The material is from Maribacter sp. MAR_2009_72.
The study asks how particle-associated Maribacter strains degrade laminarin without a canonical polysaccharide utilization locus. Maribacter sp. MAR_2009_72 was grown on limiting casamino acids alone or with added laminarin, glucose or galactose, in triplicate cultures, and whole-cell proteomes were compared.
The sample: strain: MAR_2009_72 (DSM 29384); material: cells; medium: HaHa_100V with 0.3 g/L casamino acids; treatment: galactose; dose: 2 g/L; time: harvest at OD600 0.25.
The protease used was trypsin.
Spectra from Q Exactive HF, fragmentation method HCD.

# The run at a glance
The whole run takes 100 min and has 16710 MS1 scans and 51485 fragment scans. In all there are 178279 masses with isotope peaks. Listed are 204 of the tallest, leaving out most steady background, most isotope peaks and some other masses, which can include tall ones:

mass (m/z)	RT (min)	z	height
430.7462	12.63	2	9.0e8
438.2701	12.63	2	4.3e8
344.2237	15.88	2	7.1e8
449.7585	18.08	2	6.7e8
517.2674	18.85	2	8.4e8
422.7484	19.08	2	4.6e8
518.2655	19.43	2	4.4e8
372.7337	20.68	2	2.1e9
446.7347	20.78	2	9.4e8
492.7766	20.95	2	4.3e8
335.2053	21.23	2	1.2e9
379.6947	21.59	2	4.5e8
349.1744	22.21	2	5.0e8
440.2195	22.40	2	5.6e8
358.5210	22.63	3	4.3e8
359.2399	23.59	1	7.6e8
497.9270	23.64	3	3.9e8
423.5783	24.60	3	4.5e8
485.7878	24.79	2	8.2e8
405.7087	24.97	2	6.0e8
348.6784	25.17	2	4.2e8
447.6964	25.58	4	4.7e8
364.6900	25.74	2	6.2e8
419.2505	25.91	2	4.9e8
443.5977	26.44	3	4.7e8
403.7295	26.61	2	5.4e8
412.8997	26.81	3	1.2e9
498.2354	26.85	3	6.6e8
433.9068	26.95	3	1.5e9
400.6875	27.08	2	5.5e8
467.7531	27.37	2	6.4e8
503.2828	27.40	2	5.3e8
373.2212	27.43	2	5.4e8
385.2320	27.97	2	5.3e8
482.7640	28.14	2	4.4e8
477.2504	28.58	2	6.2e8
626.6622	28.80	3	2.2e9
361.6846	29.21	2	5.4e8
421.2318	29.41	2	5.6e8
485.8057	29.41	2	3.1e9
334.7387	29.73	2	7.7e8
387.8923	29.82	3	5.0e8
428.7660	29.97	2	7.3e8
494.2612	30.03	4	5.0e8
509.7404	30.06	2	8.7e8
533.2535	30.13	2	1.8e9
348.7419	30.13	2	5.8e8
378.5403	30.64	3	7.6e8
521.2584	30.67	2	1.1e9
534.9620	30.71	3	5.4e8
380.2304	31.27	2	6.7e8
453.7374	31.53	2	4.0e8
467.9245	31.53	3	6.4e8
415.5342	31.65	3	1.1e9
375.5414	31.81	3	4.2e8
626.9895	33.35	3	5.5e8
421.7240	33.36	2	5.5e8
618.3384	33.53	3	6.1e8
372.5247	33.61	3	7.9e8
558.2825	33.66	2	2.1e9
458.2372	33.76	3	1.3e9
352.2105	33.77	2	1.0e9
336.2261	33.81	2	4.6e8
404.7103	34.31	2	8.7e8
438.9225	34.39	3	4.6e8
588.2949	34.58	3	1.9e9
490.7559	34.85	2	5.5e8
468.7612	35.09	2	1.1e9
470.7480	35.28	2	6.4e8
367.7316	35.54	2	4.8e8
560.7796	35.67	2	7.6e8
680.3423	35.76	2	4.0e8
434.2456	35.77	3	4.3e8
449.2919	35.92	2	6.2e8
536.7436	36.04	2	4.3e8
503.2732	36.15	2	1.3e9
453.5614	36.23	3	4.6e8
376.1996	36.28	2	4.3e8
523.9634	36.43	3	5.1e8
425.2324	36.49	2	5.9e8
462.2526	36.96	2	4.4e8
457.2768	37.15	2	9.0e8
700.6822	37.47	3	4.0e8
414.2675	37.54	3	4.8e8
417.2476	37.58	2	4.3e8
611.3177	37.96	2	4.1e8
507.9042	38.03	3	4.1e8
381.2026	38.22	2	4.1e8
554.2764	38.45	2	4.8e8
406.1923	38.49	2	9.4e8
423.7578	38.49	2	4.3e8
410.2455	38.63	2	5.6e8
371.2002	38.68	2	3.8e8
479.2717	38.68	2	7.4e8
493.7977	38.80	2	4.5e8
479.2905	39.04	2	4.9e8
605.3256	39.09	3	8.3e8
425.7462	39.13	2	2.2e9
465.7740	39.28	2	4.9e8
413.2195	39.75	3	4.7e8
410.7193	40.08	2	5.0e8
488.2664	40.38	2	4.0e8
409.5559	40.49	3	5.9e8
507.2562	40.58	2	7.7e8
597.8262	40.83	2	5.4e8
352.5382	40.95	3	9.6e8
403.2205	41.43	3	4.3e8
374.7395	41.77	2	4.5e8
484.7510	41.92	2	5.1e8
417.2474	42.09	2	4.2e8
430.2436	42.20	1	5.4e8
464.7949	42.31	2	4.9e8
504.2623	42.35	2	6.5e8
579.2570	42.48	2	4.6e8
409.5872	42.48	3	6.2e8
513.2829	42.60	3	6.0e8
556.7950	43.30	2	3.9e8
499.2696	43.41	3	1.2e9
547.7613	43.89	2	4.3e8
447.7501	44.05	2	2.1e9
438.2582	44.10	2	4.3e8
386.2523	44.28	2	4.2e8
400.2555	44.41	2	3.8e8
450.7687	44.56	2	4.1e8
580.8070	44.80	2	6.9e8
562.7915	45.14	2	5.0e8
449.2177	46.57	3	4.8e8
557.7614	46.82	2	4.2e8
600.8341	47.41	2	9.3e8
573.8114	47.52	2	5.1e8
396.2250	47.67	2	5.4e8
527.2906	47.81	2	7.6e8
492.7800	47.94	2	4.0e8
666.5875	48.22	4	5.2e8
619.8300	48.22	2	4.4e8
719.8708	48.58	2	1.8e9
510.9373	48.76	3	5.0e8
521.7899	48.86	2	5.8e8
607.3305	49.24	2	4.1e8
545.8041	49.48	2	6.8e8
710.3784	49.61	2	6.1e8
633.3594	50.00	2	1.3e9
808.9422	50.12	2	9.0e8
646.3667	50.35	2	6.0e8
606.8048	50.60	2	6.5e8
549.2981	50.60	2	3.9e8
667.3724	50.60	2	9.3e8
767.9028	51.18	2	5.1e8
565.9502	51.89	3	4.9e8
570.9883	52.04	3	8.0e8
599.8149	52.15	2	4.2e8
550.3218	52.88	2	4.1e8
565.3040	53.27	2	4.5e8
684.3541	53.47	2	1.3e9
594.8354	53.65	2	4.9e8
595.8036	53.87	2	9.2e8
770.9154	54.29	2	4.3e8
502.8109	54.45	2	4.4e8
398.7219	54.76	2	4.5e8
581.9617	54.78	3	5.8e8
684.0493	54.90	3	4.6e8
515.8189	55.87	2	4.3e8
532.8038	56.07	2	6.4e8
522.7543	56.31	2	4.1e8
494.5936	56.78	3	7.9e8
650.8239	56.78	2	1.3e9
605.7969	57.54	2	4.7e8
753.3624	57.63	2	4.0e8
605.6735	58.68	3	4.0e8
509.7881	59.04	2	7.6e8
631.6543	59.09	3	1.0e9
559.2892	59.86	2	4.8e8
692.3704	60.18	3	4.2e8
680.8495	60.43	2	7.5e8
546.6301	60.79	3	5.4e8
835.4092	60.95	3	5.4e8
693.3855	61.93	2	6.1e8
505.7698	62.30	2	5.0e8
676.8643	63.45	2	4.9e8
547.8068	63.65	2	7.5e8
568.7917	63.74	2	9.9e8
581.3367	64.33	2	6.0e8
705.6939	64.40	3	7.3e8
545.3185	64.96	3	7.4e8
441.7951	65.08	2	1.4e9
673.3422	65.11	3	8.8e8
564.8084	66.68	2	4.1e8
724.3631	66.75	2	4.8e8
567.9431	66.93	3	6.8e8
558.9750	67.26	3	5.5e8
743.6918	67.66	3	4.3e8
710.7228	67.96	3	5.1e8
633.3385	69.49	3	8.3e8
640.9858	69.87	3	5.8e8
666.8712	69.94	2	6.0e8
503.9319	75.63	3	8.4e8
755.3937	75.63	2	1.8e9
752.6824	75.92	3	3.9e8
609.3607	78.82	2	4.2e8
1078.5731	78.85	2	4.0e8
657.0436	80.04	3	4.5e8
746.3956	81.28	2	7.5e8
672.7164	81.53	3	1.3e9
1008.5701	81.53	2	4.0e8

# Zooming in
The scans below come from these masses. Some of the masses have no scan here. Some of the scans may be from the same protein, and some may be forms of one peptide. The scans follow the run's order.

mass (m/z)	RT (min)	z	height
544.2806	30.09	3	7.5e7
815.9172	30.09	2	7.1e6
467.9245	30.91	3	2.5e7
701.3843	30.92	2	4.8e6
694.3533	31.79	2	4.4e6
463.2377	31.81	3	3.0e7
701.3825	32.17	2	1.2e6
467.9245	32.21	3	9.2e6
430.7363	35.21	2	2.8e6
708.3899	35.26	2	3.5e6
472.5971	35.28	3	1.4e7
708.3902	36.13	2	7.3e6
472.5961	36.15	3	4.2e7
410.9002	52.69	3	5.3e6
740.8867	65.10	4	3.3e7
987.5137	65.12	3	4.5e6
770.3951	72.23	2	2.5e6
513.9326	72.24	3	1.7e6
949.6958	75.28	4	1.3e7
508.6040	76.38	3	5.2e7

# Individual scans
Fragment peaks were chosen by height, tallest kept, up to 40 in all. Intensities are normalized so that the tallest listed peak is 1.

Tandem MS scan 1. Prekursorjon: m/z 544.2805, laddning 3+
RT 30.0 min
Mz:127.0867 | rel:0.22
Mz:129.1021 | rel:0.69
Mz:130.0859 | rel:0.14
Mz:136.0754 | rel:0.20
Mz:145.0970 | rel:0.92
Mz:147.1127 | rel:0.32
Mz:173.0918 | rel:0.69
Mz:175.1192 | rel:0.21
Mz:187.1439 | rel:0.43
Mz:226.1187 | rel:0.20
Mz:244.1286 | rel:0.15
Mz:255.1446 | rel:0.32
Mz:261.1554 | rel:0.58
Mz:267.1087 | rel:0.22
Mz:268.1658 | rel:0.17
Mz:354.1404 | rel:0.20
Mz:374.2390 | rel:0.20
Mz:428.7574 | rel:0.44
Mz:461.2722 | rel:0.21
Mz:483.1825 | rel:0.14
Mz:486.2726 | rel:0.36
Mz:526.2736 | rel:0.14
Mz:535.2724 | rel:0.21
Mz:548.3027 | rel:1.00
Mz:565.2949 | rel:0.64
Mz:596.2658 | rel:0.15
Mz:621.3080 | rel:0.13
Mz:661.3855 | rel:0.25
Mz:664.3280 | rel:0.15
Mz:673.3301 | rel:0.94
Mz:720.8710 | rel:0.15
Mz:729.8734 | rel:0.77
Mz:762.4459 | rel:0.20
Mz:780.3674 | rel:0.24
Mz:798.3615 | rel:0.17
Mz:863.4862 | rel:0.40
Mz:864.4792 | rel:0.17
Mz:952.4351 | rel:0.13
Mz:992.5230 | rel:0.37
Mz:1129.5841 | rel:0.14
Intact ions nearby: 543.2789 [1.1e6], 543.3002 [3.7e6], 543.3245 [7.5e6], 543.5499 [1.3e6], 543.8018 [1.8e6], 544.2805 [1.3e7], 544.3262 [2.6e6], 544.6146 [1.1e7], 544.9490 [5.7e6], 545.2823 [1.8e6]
Interpreted peaks:
mz,ion
147.11,y(1) +K
261.16,y(2) +N
374.24,y(3) +L
461.27,y(4) +S
548.30,y(5) +S
661.39,y(6) +I
863.49,y(8) +TT
992.52,y(9) +E
1129.58,y(10) +H
565.29,y(10)++
673.33,y(12)++ +SE
729.87,y(13)++ +I
173.09,b(2) +AT
129.10,y(1)-H2O
130.09,y(1)-NH3
244.13,y(2)-NH3
664.33,y(12)-H2O++
720.87,y(13)-H2O++
268.17,b(3)-H2O
952.44,b(9)-H2O
145.10,a(2)
267.11,int. EH
354.14,int. SEH
483.18,int. SEHE
Call: ATISEHETTISSLNK
Confidence: very strong

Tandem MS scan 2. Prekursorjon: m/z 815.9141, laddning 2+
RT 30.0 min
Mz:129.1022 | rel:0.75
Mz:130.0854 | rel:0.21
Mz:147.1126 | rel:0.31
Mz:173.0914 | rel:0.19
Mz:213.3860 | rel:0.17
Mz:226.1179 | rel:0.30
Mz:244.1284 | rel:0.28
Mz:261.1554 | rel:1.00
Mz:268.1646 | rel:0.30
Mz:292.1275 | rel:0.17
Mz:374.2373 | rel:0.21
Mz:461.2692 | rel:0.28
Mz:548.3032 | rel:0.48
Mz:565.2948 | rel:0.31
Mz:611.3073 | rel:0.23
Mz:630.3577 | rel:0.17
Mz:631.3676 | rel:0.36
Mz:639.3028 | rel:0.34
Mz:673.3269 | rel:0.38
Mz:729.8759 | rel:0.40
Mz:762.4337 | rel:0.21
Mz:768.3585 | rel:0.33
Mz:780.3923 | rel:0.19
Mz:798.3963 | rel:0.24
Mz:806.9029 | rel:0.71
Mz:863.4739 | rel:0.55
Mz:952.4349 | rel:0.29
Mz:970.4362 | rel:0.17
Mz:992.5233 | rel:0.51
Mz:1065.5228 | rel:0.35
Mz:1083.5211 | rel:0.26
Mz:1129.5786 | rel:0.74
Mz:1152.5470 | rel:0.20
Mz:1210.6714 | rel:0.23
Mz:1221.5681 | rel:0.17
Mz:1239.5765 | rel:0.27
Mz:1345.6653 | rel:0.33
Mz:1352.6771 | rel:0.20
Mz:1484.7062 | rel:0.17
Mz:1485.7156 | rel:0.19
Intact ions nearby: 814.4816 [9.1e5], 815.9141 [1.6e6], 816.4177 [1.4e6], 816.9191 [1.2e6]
Same neutral mass as scan 1, in a different charge state and at about the same time. Shared peaks include scan 1's y(4), y(5), y(8), y(9), y(10), y(10)++, y(12)++ and y(13)++.
Interpreted peaks:
mz,ion
147.11,y(1) +K
261.16,y(2) +N
374.24,y(3) +L
461.27,y(4) +S
548.30,y(5) +S
762.43,y(7) +TI
863.47,y(8) +T
992.52,y(9) +E
1129.58,y(10) +H
565.29,y(10)++
1345.67,y(12) +SE
673.33,y(12)++
729.88,y(13)++ +I
780.39,y(14)++ +T
173.09,b(2) +AT
639.30,b(6)
768.36,b(7) +E
970.44,b(9) +TT
1083.52,b(10) +I
1484.71,b(14)
129.10,y(1)-H2O
130.09,y(1)-NH3
244.13,y(2)-NH3
268.16,b(3)-H2O
952.43,b(9)-H2O
1065.52,b(10)-H2O
1152.55,b(11)-H2O
1239.58,b(12)-H2O
1352.68,b(13)-H2O
611.31,a(6)
806.90,precursor-H2O++
1485.72,b(14) isotope
Call: ATISEHETTISSLNK
Confidence: very strong

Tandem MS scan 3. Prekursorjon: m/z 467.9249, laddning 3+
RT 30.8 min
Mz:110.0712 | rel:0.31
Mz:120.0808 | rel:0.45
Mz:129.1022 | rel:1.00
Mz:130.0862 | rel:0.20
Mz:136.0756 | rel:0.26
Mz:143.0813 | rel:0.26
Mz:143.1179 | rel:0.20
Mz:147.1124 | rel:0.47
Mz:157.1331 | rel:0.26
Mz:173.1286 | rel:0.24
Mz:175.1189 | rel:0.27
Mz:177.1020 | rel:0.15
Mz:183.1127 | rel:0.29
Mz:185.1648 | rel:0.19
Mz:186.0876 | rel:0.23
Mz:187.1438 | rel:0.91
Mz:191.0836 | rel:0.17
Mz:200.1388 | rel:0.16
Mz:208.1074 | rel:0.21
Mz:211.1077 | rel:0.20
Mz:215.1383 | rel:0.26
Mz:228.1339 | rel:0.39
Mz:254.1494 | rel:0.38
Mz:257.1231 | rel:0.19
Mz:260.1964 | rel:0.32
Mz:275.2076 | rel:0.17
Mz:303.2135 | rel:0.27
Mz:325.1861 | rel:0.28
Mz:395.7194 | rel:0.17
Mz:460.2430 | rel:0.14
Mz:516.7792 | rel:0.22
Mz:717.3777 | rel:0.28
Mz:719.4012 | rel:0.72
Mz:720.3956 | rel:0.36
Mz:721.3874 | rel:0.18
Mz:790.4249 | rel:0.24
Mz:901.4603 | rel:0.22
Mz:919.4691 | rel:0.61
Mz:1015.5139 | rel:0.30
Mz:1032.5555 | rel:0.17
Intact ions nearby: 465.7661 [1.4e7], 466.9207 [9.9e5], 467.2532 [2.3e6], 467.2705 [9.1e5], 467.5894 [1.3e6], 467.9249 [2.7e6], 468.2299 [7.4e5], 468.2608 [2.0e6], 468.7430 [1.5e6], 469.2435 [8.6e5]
Interpreted peaks:
mz,ion
147.11,y(1) +K
275.21,y(2) +K
790.42,y(7)
395.72,y(7)++
919.47,y(8) +E
460.24,y(8)++
1032.56,y(9) +I
516.78,y(9)++
228.13,b(2) +LN
129.10,y(1)-H2O
130.09,y(1)-NH3
901.46,y(8)-H2O
1015.51,y(9)-NH3
211.11,b(2)-NH3
200.14,a(2)
257.12,int. NAA
Call: LNAAIEGTDLEKK
Confidence: very strong

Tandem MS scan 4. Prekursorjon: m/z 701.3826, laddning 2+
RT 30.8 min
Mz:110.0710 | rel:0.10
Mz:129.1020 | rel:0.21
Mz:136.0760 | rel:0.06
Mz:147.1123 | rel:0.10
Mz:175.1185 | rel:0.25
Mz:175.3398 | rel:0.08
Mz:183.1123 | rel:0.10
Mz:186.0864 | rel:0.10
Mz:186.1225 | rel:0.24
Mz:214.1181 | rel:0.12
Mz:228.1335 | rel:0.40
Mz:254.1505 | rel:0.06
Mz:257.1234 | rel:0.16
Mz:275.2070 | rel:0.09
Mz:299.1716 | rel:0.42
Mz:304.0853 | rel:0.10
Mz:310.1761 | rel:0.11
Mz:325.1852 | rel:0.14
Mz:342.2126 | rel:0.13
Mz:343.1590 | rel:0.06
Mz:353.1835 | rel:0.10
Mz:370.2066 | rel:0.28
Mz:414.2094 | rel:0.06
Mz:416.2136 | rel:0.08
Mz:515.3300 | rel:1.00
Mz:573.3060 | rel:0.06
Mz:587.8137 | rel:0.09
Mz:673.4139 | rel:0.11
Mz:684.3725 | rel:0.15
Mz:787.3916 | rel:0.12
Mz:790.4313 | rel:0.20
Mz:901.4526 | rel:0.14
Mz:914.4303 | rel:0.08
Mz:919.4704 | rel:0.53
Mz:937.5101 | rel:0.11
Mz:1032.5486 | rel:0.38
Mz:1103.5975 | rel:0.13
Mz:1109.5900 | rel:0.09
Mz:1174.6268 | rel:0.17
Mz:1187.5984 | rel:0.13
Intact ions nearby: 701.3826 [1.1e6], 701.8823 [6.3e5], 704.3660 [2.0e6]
The same neutral mass as scan 3, in a different charge state and at about the same time. Recurring here: that scan's b(2), y(1), y(2), y(7), y(8) and y(9).
Interpreted peaks:
mz,ion
147.11,y(1) +K
275.21,y(2) +K
790.43,y(7)
919.47,y(8) +E
1032.55,y(9) +I
1103.60,y(10) +A
1174.63,y(11) +A
587.81,y(11)++
228.13,b(2) +LN
299.17,b(3) +A
370.21,b(4) +A
129.10,y(1)-H2O
901.45,y(8)-H2O
353.18,b(4)-NH3
342.21,a(4)
186.09,int. NA
257.12,int. NAA
Call: LNAAIEGTDLEKK
Confidence: very strong

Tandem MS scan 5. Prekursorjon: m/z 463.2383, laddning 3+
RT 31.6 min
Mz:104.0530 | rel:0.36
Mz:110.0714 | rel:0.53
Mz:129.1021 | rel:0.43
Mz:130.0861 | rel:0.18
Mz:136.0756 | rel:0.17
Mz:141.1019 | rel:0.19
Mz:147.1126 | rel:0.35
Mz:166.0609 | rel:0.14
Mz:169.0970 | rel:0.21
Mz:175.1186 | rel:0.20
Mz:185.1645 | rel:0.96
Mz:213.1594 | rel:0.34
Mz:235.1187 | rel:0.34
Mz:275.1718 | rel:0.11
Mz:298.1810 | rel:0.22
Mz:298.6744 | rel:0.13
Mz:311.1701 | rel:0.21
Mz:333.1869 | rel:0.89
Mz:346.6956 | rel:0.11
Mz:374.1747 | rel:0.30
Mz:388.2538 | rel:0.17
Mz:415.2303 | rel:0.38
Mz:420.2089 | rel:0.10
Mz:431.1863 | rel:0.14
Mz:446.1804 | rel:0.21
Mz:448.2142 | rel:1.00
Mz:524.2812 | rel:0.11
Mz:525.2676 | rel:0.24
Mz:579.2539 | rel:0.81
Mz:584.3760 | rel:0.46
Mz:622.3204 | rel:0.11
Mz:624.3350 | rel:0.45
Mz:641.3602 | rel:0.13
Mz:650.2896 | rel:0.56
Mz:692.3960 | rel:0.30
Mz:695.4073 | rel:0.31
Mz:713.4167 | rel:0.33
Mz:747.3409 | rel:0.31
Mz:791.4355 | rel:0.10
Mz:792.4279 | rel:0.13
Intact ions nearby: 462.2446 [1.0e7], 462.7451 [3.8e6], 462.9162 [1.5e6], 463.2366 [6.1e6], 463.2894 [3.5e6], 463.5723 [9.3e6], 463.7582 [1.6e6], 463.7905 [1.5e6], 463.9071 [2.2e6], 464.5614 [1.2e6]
Interpreted peaks:
mz,ion
175.12,y(1) +R
333.19,y(3) +GT
448.21,y(4) +N[Deamidated]
579.25,y(5) +M
650.29,y(6) +A
747.34,y(7) +P
374.17,y(7)++
641.36,b(6)
431.19,y(4)-NH3
524.28,b(5)-H2O
525.27,b(5)-NH3
624.34,b(6)-NH3
791.44,b(8)-H2O
792.43,b(8)-NH3
141.10,int. PA-CO
169.10,int. PA
104.05,imm. M
Call: QGIKDVPAMN[Deamidated]GTR
Confidence: very strong

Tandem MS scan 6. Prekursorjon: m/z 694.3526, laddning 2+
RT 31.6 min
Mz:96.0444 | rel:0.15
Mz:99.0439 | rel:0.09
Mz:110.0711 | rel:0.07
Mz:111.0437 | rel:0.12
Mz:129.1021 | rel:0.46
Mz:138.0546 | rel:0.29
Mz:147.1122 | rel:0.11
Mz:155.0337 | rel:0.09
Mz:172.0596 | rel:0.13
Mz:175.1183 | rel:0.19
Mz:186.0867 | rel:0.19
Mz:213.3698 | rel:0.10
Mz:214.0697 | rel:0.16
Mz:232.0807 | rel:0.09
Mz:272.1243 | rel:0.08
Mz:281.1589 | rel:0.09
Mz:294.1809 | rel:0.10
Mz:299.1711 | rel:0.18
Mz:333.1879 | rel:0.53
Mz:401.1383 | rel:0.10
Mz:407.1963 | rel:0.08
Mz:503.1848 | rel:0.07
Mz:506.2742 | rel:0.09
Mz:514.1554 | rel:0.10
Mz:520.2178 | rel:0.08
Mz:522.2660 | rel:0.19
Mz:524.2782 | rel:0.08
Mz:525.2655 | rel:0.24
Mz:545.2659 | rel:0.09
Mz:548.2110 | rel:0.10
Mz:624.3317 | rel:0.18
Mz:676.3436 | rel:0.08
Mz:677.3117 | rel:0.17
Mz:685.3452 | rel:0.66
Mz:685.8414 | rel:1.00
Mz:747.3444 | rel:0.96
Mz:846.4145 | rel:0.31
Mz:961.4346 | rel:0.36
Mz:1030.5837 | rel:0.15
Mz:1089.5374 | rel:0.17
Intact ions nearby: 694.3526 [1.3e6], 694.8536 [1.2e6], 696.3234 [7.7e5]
Same neutral mass as scan 5, in a different charge state and at about the same time. Recurring here: scan 5's y(1), y(3) and y(7).
Interpreted peaks:
mz,ion
175.12,y(1) +R
333.19,y(3) +GT
747.34,y(7)
846.41,y(8) +V
961.43,y(9) +D
1089.54,y(10) +K
545.27,y(10)++
186.09,b(2) +QG
299.17,b(3) +I
281.16,b(3)-H2O
524.28,b(5)-H2O
525.27,b(5)-NH3
624.33,b(6)-NH3
685.35,precursor-H2O++
685.84,precursor-NH3++
Call: QGIKDVPAMN[Deamidated]GTR
Confidence: very strong

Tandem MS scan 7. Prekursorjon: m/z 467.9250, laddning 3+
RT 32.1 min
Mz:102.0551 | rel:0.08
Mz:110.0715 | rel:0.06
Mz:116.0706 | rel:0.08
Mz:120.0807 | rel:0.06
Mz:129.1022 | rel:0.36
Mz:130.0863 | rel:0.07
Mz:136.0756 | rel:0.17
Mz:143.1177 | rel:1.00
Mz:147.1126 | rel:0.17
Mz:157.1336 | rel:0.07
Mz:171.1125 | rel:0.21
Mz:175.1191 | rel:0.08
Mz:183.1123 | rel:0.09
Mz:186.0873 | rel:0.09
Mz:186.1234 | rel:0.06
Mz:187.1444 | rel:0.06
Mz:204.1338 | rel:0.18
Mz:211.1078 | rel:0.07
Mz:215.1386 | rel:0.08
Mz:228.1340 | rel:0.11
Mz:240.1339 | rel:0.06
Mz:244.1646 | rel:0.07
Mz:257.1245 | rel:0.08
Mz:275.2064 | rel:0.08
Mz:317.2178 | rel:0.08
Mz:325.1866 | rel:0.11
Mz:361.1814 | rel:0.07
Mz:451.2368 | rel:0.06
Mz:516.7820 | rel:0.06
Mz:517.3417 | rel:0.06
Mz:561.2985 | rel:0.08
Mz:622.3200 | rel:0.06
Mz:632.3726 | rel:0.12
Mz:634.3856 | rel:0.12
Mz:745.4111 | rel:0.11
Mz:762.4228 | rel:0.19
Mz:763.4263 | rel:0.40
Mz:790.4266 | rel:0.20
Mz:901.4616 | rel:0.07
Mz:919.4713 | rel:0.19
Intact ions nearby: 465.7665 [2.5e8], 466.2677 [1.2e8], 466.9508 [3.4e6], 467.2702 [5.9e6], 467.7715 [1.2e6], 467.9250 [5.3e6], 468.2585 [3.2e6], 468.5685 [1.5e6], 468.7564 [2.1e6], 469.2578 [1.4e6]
The same precursor as scan 3. Shared peaks include scan 3's b(2), y(1), y(2), y(7), y(8) and y(9)++.
Interpreted peaks:
mz,ion
147.11,y(1) +K
275.21,y(2) +K
517.34,y(4) +LE
790.43,y(7) +GTD
919.47,y(8) +E
516.78,y(9)++ +I
228.13,b(2) +LN
129.10,y(1)-H2O
130.09,y(1)-NH3
901.46,y(8)-H2O
451.24,y(8)-H2O++
211.11,b(2)-NH3
257.12,int. NAA
102.06,imm. E
Call: LNAAIEGTDLEKK
Confidence: very strong

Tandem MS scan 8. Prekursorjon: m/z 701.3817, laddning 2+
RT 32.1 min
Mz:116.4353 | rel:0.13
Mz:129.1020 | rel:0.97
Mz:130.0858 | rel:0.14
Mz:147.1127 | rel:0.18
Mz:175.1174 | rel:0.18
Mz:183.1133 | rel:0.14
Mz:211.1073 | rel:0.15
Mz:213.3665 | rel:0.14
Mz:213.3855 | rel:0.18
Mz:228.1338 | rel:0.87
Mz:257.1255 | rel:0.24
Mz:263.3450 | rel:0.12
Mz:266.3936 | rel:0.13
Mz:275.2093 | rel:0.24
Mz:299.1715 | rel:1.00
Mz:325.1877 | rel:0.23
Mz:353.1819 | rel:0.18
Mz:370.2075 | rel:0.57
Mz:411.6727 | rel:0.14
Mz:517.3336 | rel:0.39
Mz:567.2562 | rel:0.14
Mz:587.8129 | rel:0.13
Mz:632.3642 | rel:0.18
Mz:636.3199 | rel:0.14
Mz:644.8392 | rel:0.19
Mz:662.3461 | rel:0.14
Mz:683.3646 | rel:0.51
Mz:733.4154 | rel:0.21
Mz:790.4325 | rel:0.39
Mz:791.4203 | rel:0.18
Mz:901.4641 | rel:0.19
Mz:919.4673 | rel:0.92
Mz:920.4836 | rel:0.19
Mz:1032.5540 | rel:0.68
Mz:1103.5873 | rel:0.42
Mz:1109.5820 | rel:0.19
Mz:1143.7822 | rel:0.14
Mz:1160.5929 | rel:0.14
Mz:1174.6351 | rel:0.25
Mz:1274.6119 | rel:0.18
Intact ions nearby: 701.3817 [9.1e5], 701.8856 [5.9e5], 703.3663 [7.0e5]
The same precursor as scan 4. Shared peaks include that scan's y(1), y(2), y(7), y(8), y(9), y(10), y(11) and y(11)++.
Interpreted peaks:
mz,ion
147.11,y(1) +K
275.21,y(2) +K
517.33,y(4) +LE
632.36,y(5) +D
733.42,y(6) +T
790.43,y(7) +G
919.47,y(8) +E
1032.55,y(9) +I
1103.59,y(10) +A
1174.64,y(11) +A
587.81,y(11)++
644.84,y(12)++ +N
228.13,b(2) +LN
299.17,b(3) +A
370.21,b(4) +A
129.10,y(1)-H2O
130.09,y(1)-NH3
901.46,y(8)-H2O
636.32,y(12)-NH3++
211.11,b(2)-NH3
353.18,b(4)-NH3
257.13,int. NAA
Call: LNAAIEGTDLEKK
Confidence: very strong

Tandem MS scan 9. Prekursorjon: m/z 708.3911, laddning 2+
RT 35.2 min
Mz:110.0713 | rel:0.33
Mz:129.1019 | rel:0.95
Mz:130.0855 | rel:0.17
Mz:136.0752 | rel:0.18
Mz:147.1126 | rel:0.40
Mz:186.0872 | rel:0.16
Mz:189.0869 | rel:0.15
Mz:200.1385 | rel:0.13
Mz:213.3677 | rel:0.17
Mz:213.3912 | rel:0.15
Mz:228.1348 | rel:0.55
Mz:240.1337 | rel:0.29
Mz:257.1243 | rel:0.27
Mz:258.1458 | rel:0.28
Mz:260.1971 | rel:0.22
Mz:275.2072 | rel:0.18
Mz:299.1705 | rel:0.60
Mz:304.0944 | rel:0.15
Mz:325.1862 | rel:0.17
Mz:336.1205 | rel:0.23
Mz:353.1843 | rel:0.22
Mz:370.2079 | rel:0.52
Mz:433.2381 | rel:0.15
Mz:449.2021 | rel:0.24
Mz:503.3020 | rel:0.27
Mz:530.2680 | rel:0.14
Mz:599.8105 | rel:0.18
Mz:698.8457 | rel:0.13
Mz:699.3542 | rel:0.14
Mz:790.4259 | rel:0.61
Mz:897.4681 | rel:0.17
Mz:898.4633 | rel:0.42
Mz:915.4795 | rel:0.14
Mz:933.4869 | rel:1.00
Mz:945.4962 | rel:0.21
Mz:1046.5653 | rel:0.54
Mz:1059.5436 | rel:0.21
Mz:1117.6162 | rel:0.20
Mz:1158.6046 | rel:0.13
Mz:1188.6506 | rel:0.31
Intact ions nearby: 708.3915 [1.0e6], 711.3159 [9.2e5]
Relative to scan 7, the neutral mass is about 14.01 Da heavier. Shared peaks include that scan's b(2), y(1), y(2) and y(7). Shifted by that mass: scan 7's y(8) to 933.49.
Interpreted peaks:
mz,ion
147.11,y(1) +K
275.21,y(2) +K
790.43,y(7)
933.49,y(8) +E[Methyl]
1046.57,y(9) +I
1117.62,y(10) +A
1188.65,y(11) +A
228.13,b(2) +LN
299.17,b(3) +A
370.21,b(4) +A
129.10,y(1)-H2O
130.09,y(1)-NH3
915.48,y(8)-H2O
353.18,b(4)-NH3
200.14,a(2)
186.09,int. NA
240.13,int. EK-H2O
257.12,int. NAA
258.15,int. EK
Call: LNAAIE[Methyl]GTDLEKK
Confidence: strong

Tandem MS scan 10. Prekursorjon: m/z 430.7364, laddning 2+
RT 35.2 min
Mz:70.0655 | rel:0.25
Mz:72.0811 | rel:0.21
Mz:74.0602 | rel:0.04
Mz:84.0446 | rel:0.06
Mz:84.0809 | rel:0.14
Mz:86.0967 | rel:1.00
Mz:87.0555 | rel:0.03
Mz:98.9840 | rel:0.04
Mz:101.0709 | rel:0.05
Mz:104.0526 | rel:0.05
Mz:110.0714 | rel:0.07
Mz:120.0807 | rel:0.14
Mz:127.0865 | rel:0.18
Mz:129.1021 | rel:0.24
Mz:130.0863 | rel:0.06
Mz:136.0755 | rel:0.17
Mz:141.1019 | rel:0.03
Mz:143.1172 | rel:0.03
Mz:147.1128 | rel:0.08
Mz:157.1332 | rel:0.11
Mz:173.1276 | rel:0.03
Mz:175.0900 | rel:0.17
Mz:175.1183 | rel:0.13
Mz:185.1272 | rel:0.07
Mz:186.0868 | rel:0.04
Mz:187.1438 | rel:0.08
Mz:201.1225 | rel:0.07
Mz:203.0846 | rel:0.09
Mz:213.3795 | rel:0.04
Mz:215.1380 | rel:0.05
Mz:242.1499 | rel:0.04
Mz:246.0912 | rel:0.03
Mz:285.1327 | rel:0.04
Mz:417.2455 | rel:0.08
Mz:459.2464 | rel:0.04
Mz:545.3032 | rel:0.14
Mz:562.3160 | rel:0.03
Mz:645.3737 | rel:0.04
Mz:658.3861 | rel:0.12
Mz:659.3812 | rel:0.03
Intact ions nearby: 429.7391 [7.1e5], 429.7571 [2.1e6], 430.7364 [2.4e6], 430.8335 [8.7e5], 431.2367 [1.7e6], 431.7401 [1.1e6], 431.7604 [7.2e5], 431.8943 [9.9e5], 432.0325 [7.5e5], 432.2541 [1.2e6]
Interpreted peaks:
mz,ion
175.12,y(1) +R
417.25,y(3) +LE
545.30,y(4) +Q
658.39,y(5) +I
203.08,b(2) +AM
175.09,a(2)
242.15,int. IQ
84.04,imm. E-H2O
86.10,imm. L/I
101.07,imm. Q
104.05,imm. M
Call: AMIQLER
Confidence: strong
Protein: 3-oxoacyl-ACP synthase (SAMN05192545_3517, A0ABY0UXY9, Maribacter dokdonensis)

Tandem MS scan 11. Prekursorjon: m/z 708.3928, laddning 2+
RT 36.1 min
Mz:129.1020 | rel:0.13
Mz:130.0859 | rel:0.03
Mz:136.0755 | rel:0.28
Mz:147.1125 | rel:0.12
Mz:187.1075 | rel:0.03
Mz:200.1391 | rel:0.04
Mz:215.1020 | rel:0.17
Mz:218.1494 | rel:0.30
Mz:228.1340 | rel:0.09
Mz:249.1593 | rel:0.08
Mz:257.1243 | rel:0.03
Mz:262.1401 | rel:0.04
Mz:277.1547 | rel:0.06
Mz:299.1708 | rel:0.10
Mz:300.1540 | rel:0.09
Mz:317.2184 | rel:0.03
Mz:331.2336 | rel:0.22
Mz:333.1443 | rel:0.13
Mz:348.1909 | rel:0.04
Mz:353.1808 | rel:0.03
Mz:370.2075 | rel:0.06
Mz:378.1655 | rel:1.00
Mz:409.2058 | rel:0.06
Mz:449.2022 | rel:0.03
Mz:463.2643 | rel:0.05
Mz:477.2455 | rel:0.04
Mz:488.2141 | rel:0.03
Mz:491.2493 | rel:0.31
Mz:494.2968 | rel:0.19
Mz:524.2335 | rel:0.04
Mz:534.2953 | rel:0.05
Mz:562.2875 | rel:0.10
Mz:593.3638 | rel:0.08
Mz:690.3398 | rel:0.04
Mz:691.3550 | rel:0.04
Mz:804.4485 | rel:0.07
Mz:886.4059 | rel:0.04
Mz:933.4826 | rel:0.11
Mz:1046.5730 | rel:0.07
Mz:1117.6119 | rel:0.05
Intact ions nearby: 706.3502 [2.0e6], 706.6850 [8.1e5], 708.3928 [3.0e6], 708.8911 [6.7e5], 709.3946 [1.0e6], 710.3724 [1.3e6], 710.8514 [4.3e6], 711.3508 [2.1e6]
The same precursor as scan 9. A modification may sit on another residue here, which would move the fragments between the two sites. The peaks in common include that scan's b(2), b(3), b(4), y(1), y(8), y(9) and y(10).
Interpreted peaks:
mz,ion
147.11,y(1) +K
804.45,y(7)
933.48,y(8) +E
1046.57,y(9) +I
1117.61,y(10) +A
228.13,b(2) +LN
299.17,b(3) +A
370.21,b(4) +A
129.10,y(1)-H2O
130.09,y(1)-NH3
353.18,b(4)-NH3
200.14,a(2)
Call: LNAAIEGTDLE[Methyl]KK
Confidence: moderate
Close rivals: LNAAIEGTD[Methyl]LEKK (very weak)

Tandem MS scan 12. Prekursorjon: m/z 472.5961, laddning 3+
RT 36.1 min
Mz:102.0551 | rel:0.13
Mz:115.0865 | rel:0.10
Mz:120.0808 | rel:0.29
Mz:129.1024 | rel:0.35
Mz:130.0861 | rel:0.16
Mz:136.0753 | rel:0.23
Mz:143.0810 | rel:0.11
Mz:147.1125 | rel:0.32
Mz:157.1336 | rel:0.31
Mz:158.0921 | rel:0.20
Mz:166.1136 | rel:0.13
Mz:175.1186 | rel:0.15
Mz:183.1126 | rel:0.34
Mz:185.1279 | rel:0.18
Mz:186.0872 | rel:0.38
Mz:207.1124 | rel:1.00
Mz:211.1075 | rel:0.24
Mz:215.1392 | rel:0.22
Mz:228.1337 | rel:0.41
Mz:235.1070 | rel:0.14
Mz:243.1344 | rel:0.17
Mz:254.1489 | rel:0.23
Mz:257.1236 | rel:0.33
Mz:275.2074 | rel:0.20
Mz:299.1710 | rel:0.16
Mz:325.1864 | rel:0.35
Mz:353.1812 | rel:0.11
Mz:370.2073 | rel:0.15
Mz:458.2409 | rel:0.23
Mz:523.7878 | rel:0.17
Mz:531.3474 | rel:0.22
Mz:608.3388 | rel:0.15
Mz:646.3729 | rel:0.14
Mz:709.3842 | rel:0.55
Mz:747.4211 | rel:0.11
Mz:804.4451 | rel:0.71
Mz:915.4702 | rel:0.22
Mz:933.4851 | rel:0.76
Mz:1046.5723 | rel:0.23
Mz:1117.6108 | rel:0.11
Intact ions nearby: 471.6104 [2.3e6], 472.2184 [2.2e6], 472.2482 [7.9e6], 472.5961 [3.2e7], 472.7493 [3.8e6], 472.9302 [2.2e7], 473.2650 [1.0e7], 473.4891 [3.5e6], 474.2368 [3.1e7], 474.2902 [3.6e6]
Same neutral mass as scan 9, in a different charge state. A modification may sit on another residue here, which would move the fragments between the two sites. Recurring here: scan 9's b(2), b(3), b(4), y(1), y(2), y(8), y(9) and y(10).
Interpreted peaks:
mz,ion
147.11,y(1) +K
275.21,y(2) +K
531.35,y(4) +LE[Methyl]
646.37,y(5) +D
747.42,y(6) +T
804.45,y(7) +G
933.49,y(8) +E
1046.57,y(9) +I
523.79,y(9)++
1117.61,y(10) +A
228.13,b(2) +LN
299.17,b(3) +A
370.21,b(4) +A
129.10,y(1)-H2O
130.09,y(1)-NH3
915.47,y(8)-H2O
458.24,y(8)-H2O++
211.11,b(2)-NH3
353.18,b(4)-NH3
115.09,int. AA-CO
143.08,int. AA
157.13,int. AI-CO
158.09,int. NA-CO
185.13,int. AI
186.09,int. NA
215.14,int. IE-CO
243.13,int. IE
257.12,int. NAA
102.06,imm. E
Call: LNAAIEGTDLE[Methyl]KK
Confidence: strong

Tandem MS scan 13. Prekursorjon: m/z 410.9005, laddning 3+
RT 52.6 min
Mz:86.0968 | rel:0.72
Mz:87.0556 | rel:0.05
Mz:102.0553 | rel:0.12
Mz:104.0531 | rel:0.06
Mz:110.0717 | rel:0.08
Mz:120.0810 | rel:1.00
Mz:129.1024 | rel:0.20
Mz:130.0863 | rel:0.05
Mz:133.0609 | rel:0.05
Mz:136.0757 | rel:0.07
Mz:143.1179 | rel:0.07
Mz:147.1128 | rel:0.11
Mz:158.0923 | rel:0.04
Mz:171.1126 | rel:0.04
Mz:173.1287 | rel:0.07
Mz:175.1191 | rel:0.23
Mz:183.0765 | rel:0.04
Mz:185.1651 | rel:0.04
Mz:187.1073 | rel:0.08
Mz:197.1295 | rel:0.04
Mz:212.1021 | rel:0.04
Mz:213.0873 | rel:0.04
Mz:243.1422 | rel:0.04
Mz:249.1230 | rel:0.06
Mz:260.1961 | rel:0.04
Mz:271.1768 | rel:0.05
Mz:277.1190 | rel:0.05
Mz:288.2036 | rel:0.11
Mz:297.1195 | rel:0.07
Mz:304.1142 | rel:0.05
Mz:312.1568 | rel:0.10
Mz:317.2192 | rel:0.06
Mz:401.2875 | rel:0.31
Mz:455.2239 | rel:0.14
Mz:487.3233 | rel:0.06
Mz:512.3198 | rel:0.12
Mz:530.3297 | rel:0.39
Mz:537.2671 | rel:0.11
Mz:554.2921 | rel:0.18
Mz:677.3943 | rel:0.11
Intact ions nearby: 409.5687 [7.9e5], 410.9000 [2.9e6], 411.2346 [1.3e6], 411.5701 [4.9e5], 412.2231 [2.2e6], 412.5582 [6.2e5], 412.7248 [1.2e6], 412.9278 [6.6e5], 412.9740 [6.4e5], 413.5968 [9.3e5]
Interpreted peaks:
mz,ion
175.12,y(1) +R
288.20,y(2) +I
401.29,y(3) +L
530.33,y(4) +E
677.39,y(5) +F
243.14,b(2) +KN
455.22,b(4) +PD
554.29,b(5) +V
158.09,y(1)-NH3
271.18,y(2)-NH3
512.32,y(4)-H2O
537.27,b(5)-NH3
212.10,int. NP
213.09,int. PD
249.12,int. FE-CO
277.12,int. FE
312.16,int. PDV
86.10,imm. L/I
87.06,imm. N
102.06,imm. E
120.08,imm. F
Call: KNPDVFELIR
Confidence: very strong

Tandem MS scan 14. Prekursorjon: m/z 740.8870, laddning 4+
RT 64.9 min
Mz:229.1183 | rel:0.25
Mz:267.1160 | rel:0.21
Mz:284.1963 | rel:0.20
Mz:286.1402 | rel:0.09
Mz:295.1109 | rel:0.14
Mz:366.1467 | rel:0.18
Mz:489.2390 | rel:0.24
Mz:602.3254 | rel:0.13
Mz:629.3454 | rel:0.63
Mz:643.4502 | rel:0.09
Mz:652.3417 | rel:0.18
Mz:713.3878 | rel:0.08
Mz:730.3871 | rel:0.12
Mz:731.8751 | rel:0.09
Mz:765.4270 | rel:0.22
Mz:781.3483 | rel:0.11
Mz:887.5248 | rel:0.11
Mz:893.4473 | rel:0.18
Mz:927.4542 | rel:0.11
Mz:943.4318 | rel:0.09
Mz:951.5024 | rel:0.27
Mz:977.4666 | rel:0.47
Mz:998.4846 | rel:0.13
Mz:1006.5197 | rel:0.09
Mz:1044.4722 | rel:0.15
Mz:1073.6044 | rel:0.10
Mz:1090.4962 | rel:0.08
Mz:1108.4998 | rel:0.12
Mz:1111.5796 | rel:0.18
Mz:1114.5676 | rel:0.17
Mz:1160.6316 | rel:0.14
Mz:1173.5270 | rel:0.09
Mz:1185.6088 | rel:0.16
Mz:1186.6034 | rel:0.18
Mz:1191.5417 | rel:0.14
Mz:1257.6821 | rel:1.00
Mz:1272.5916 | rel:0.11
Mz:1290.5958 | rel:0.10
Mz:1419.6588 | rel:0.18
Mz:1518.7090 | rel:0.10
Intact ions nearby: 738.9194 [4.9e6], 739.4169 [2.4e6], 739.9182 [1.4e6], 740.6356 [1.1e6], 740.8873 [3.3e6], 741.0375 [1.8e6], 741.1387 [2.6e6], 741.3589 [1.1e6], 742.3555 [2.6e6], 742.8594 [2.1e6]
Interpreted peaks:
mz,ion
643.45,y(6)
887.52,y(8) +ED
1073.60,y(9) +W
1160.63,y(10) +S
1257.68,y(11) +P
629.35,y(11)++
284.20,b(3) +AIV
1186.60,y(21)-NH3++
Call: AIVETGYTGHVAQEFVPSWEDKLAALK as its M+1 isotope
Confidence: weak

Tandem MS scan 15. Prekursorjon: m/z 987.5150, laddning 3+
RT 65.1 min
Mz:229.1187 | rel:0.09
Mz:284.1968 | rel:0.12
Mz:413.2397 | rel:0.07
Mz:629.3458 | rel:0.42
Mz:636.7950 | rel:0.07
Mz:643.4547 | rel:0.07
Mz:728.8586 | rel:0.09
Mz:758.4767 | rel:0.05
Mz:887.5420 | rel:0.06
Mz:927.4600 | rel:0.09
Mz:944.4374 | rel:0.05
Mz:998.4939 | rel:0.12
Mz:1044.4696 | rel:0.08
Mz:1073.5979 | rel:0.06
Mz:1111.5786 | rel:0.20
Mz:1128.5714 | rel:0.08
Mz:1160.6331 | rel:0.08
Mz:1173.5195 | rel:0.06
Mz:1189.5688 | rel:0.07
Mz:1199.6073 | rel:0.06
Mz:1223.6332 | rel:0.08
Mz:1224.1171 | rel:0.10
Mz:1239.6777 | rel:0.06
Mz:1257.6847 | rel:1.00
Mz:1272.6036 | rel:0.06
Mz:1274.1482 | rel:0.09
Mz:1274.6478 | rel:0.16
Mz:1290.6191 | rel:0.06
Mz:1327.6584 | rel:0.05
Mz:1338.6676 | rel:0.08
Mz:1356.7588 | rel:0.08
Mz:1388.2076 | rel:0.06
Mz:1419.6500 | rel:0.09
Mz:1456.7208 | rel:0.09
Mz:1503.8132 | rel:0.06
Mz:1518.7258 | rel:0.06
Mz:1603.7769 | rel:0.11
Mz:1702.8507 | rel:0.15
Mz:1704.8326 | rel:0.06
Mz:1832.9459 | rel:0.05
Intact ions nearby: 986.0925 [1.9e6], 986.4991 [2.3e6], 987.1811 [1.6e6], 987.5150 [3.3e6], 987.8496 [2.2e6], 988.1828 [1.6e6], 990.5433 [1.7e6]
Interpreted peaks:
mz,ion
643.45,y(6)
758.48,y(7) +D
1073.60,y(9) +WE
1160.63,y(10) +S
1257.68,y(11) +P
629.35,y(11)++
1356.76,y(12) +V
1503.81,y(13) +F
1223.63,y(22)++
1274.15,y(23)++ +T
1338.67,y(24)++ +E
1388.21,y(25)++ +V
284.20,b(3) +AIV
413.24,b(4) +E
1128.57,b(11)
1199.61,b(12) +A
1327.66,b(13) +Q
1456.72,b(14) +E
728.86,b(14)++
1603.78,b(15) +F
1702.85,b(16) +V
1239.68,y(11)-H2O
229.12,int. VE
1274.65,y(23)++ isotope
Call: AIVETGYTGHVAQEFVPSWEDKLAALK as its M+1 isotope
Confidence: very strong

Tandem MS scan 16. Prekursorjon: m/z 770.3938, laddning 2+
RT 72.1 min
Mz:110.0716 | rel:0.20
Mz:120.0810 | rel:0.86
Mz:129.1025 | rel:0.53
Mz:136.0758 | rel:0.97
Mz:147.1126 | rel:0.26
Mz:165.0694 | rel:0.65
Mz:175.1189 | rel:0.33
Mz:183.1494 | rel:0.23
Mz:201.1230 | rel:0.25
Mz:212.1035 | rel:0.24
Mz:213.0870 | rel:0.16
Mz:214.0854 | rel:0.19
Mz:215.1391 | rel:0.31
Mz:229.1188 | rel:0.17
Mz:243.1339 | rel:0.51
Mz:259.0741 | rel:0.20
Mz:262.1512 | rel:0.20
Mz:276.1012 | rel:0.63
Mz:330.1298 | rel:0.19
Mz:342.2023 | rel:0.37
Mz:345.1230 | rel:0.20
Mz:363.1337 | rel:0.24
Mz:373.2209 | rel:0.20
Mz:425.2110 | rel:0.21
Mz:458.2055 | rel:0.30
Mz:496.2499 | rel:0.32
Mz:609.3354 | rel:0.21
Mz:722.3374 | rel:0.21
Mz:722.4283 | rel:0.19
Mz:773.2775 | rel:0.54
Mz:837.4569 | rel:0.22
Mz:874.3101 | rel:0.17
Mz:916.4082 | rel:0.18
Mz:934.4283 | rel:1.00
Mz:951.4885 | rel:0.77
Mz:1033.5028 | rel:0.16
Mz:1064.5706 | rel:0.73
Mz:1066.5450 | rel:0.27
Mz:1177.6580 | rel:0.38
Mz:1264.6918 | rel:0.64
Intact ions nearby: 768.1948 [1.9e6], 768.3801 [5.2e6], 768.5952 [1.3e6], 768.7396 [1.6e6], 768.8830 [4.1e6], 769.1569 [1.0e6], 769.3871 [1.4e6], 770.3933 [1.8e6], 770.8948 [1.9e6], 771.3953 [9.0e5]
Interpreted peaks:
mz,ion
175.12,y(1) +R
262.15,y(2) +S
425.21,y(3) +Y
496.25,y(4) +A
609.34,y(5) +L
951.49,y(8) +NDL
1064.57,y(9) +I
1177.66,y(10) +L
1264.69,y(11) +S
276.10,b(2) +M[Oxidation]Q
363.13,b(3) +S
212.10,b(2)-CH4SO
259.07,b(2)-NH3
345.12,b(3)-H2O
458.21,b(4)-H2O
201.12,int. SL
229.12,int. DL
342.20,int. DLL
136.08,imm. Y
Call: M[Oxidation]QSLINDLLAYSR
Confidence: very strong

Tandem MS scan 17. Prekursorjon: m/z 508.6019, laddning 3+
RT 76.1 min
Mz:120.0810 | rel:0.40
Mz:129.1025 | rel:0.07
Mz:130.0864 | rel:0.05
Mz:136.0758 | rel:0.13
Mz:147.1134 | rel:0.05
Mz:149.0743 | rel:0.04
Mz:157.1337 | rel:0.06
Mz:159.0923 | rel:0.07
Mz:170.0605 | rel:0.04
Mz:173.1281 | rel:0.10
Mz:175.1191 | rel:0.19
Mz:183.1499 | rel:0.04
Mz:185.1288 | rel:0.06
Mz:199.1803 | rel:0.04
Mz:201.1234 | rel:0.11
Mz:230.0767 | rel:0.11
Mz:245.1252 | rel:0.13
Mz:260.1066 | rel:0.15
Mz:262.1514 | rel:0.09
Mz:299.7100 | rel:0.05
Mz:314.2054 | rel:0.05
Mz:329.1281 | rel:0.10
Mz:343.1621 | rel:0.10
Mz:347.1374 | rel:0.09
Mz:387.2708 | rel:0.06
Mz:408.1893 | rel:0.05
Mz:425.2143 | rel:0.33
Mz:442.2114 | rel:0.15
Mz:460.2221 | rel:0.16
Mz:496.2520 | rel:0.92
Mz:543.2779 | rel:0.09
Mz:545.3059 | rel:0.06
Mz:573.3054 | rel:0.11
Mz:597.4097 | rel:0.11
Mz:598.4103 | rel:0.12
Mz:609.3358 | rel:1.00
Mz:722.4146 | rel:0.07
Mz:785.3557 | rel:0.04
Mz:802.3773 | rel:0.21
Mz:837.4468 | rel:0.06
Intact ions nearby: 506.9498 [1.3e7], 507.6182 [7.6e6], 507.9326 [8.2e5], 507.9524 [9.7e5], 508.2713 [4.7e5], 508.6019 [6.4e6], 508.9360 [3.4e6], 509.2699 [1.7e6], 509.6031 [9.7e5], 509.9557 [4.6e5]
Against scan 16, the neutral mass is about 15.99 Da lighter. Shared peaks include that scan's y(1), y(2), y(3), y(4) and y(5). Shifted by that mass: scan 16's b(2) to 260.11, b(3) to 347.14.
Interpreted peaks:
mz,ion
175.12,y(1) +R
262.15,y(2) +S
425.21,y(3) +Y
496.25,y(4) +A
609.34,y(5) +L
722.41,y(6) +L
837.45,y(7) +D
260.11,b(2) +MQ
347.14,b(3) +S
460.22,b(4) +L
573.31,b(5) +I
802.38,b(7) +ND
245.13,y(2)-NH3
408.19,y(3)-NH3
329.13,b(3)-H2O
442.21,b(4)-H2O
785.36,b(7)-NH3
157.13,int. LA-CO
173.13,int. SL-CO
185.13,int. LA
201.12,int. SL
230.08,int. ND
314.21,int. SLI
343.16,int. IND
136.08,imm. Y
Call: MQSLINDLLAYSR
Confidence: very strong

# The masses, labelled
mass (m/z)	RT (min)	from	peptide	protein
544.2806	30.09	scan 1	ATISEHETTISSLNK	-
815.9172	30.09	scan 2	ATISEHETTISSLNK	-
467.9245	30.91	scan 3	LNAAIEGTDLEKK	-
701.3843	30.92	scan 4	LNAAIEGTDLEKK	-
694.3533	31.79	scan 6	QGIKDVPAMN[Deamidated]GTR	-
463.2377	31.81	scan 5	QGIKDVPAMN[Deamidated]GTR	-
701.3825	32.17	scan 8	LNAAIEGTDLEKK	-
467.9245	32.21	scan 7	LNAAIEGTDLEKK	-
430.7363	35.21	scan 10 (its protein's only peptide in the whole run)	AMIQLER	3-oxoacyl-ACP synthase (A0ABY0UXY9) (rests on one peptide)
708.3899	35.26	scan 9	LNAAIE[Methyl]GTDLEKK	-
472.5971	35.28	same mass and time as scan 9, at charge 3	LNAAIE[Methyl]GTDLEKK	-
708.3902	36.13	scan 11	LNAAIEGTDLE[Methyl]KK (uncertain)	-
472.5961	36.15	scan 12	LNAAIEGTDLE[Methyl]KK	-
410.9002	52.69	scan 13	KNPDVFELIR	-
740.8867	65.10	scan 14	AIVETGYTGHVAQEFVPSWEDKLAALK as its M+1 isotope (uncertain)	-
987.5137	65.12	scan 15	AIVETGYTGHVAQEFVPSWEDKLAALK as its M+1 isotope	-
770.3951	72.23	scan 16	M[Oxidation]QSLINDLLAYSR	-
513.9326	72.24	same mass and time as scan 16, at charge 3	M[Oxidation]QSLINDLLAYSR	-
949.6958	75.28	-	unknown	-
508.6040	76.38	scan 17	MQSLINDLLAYSR	-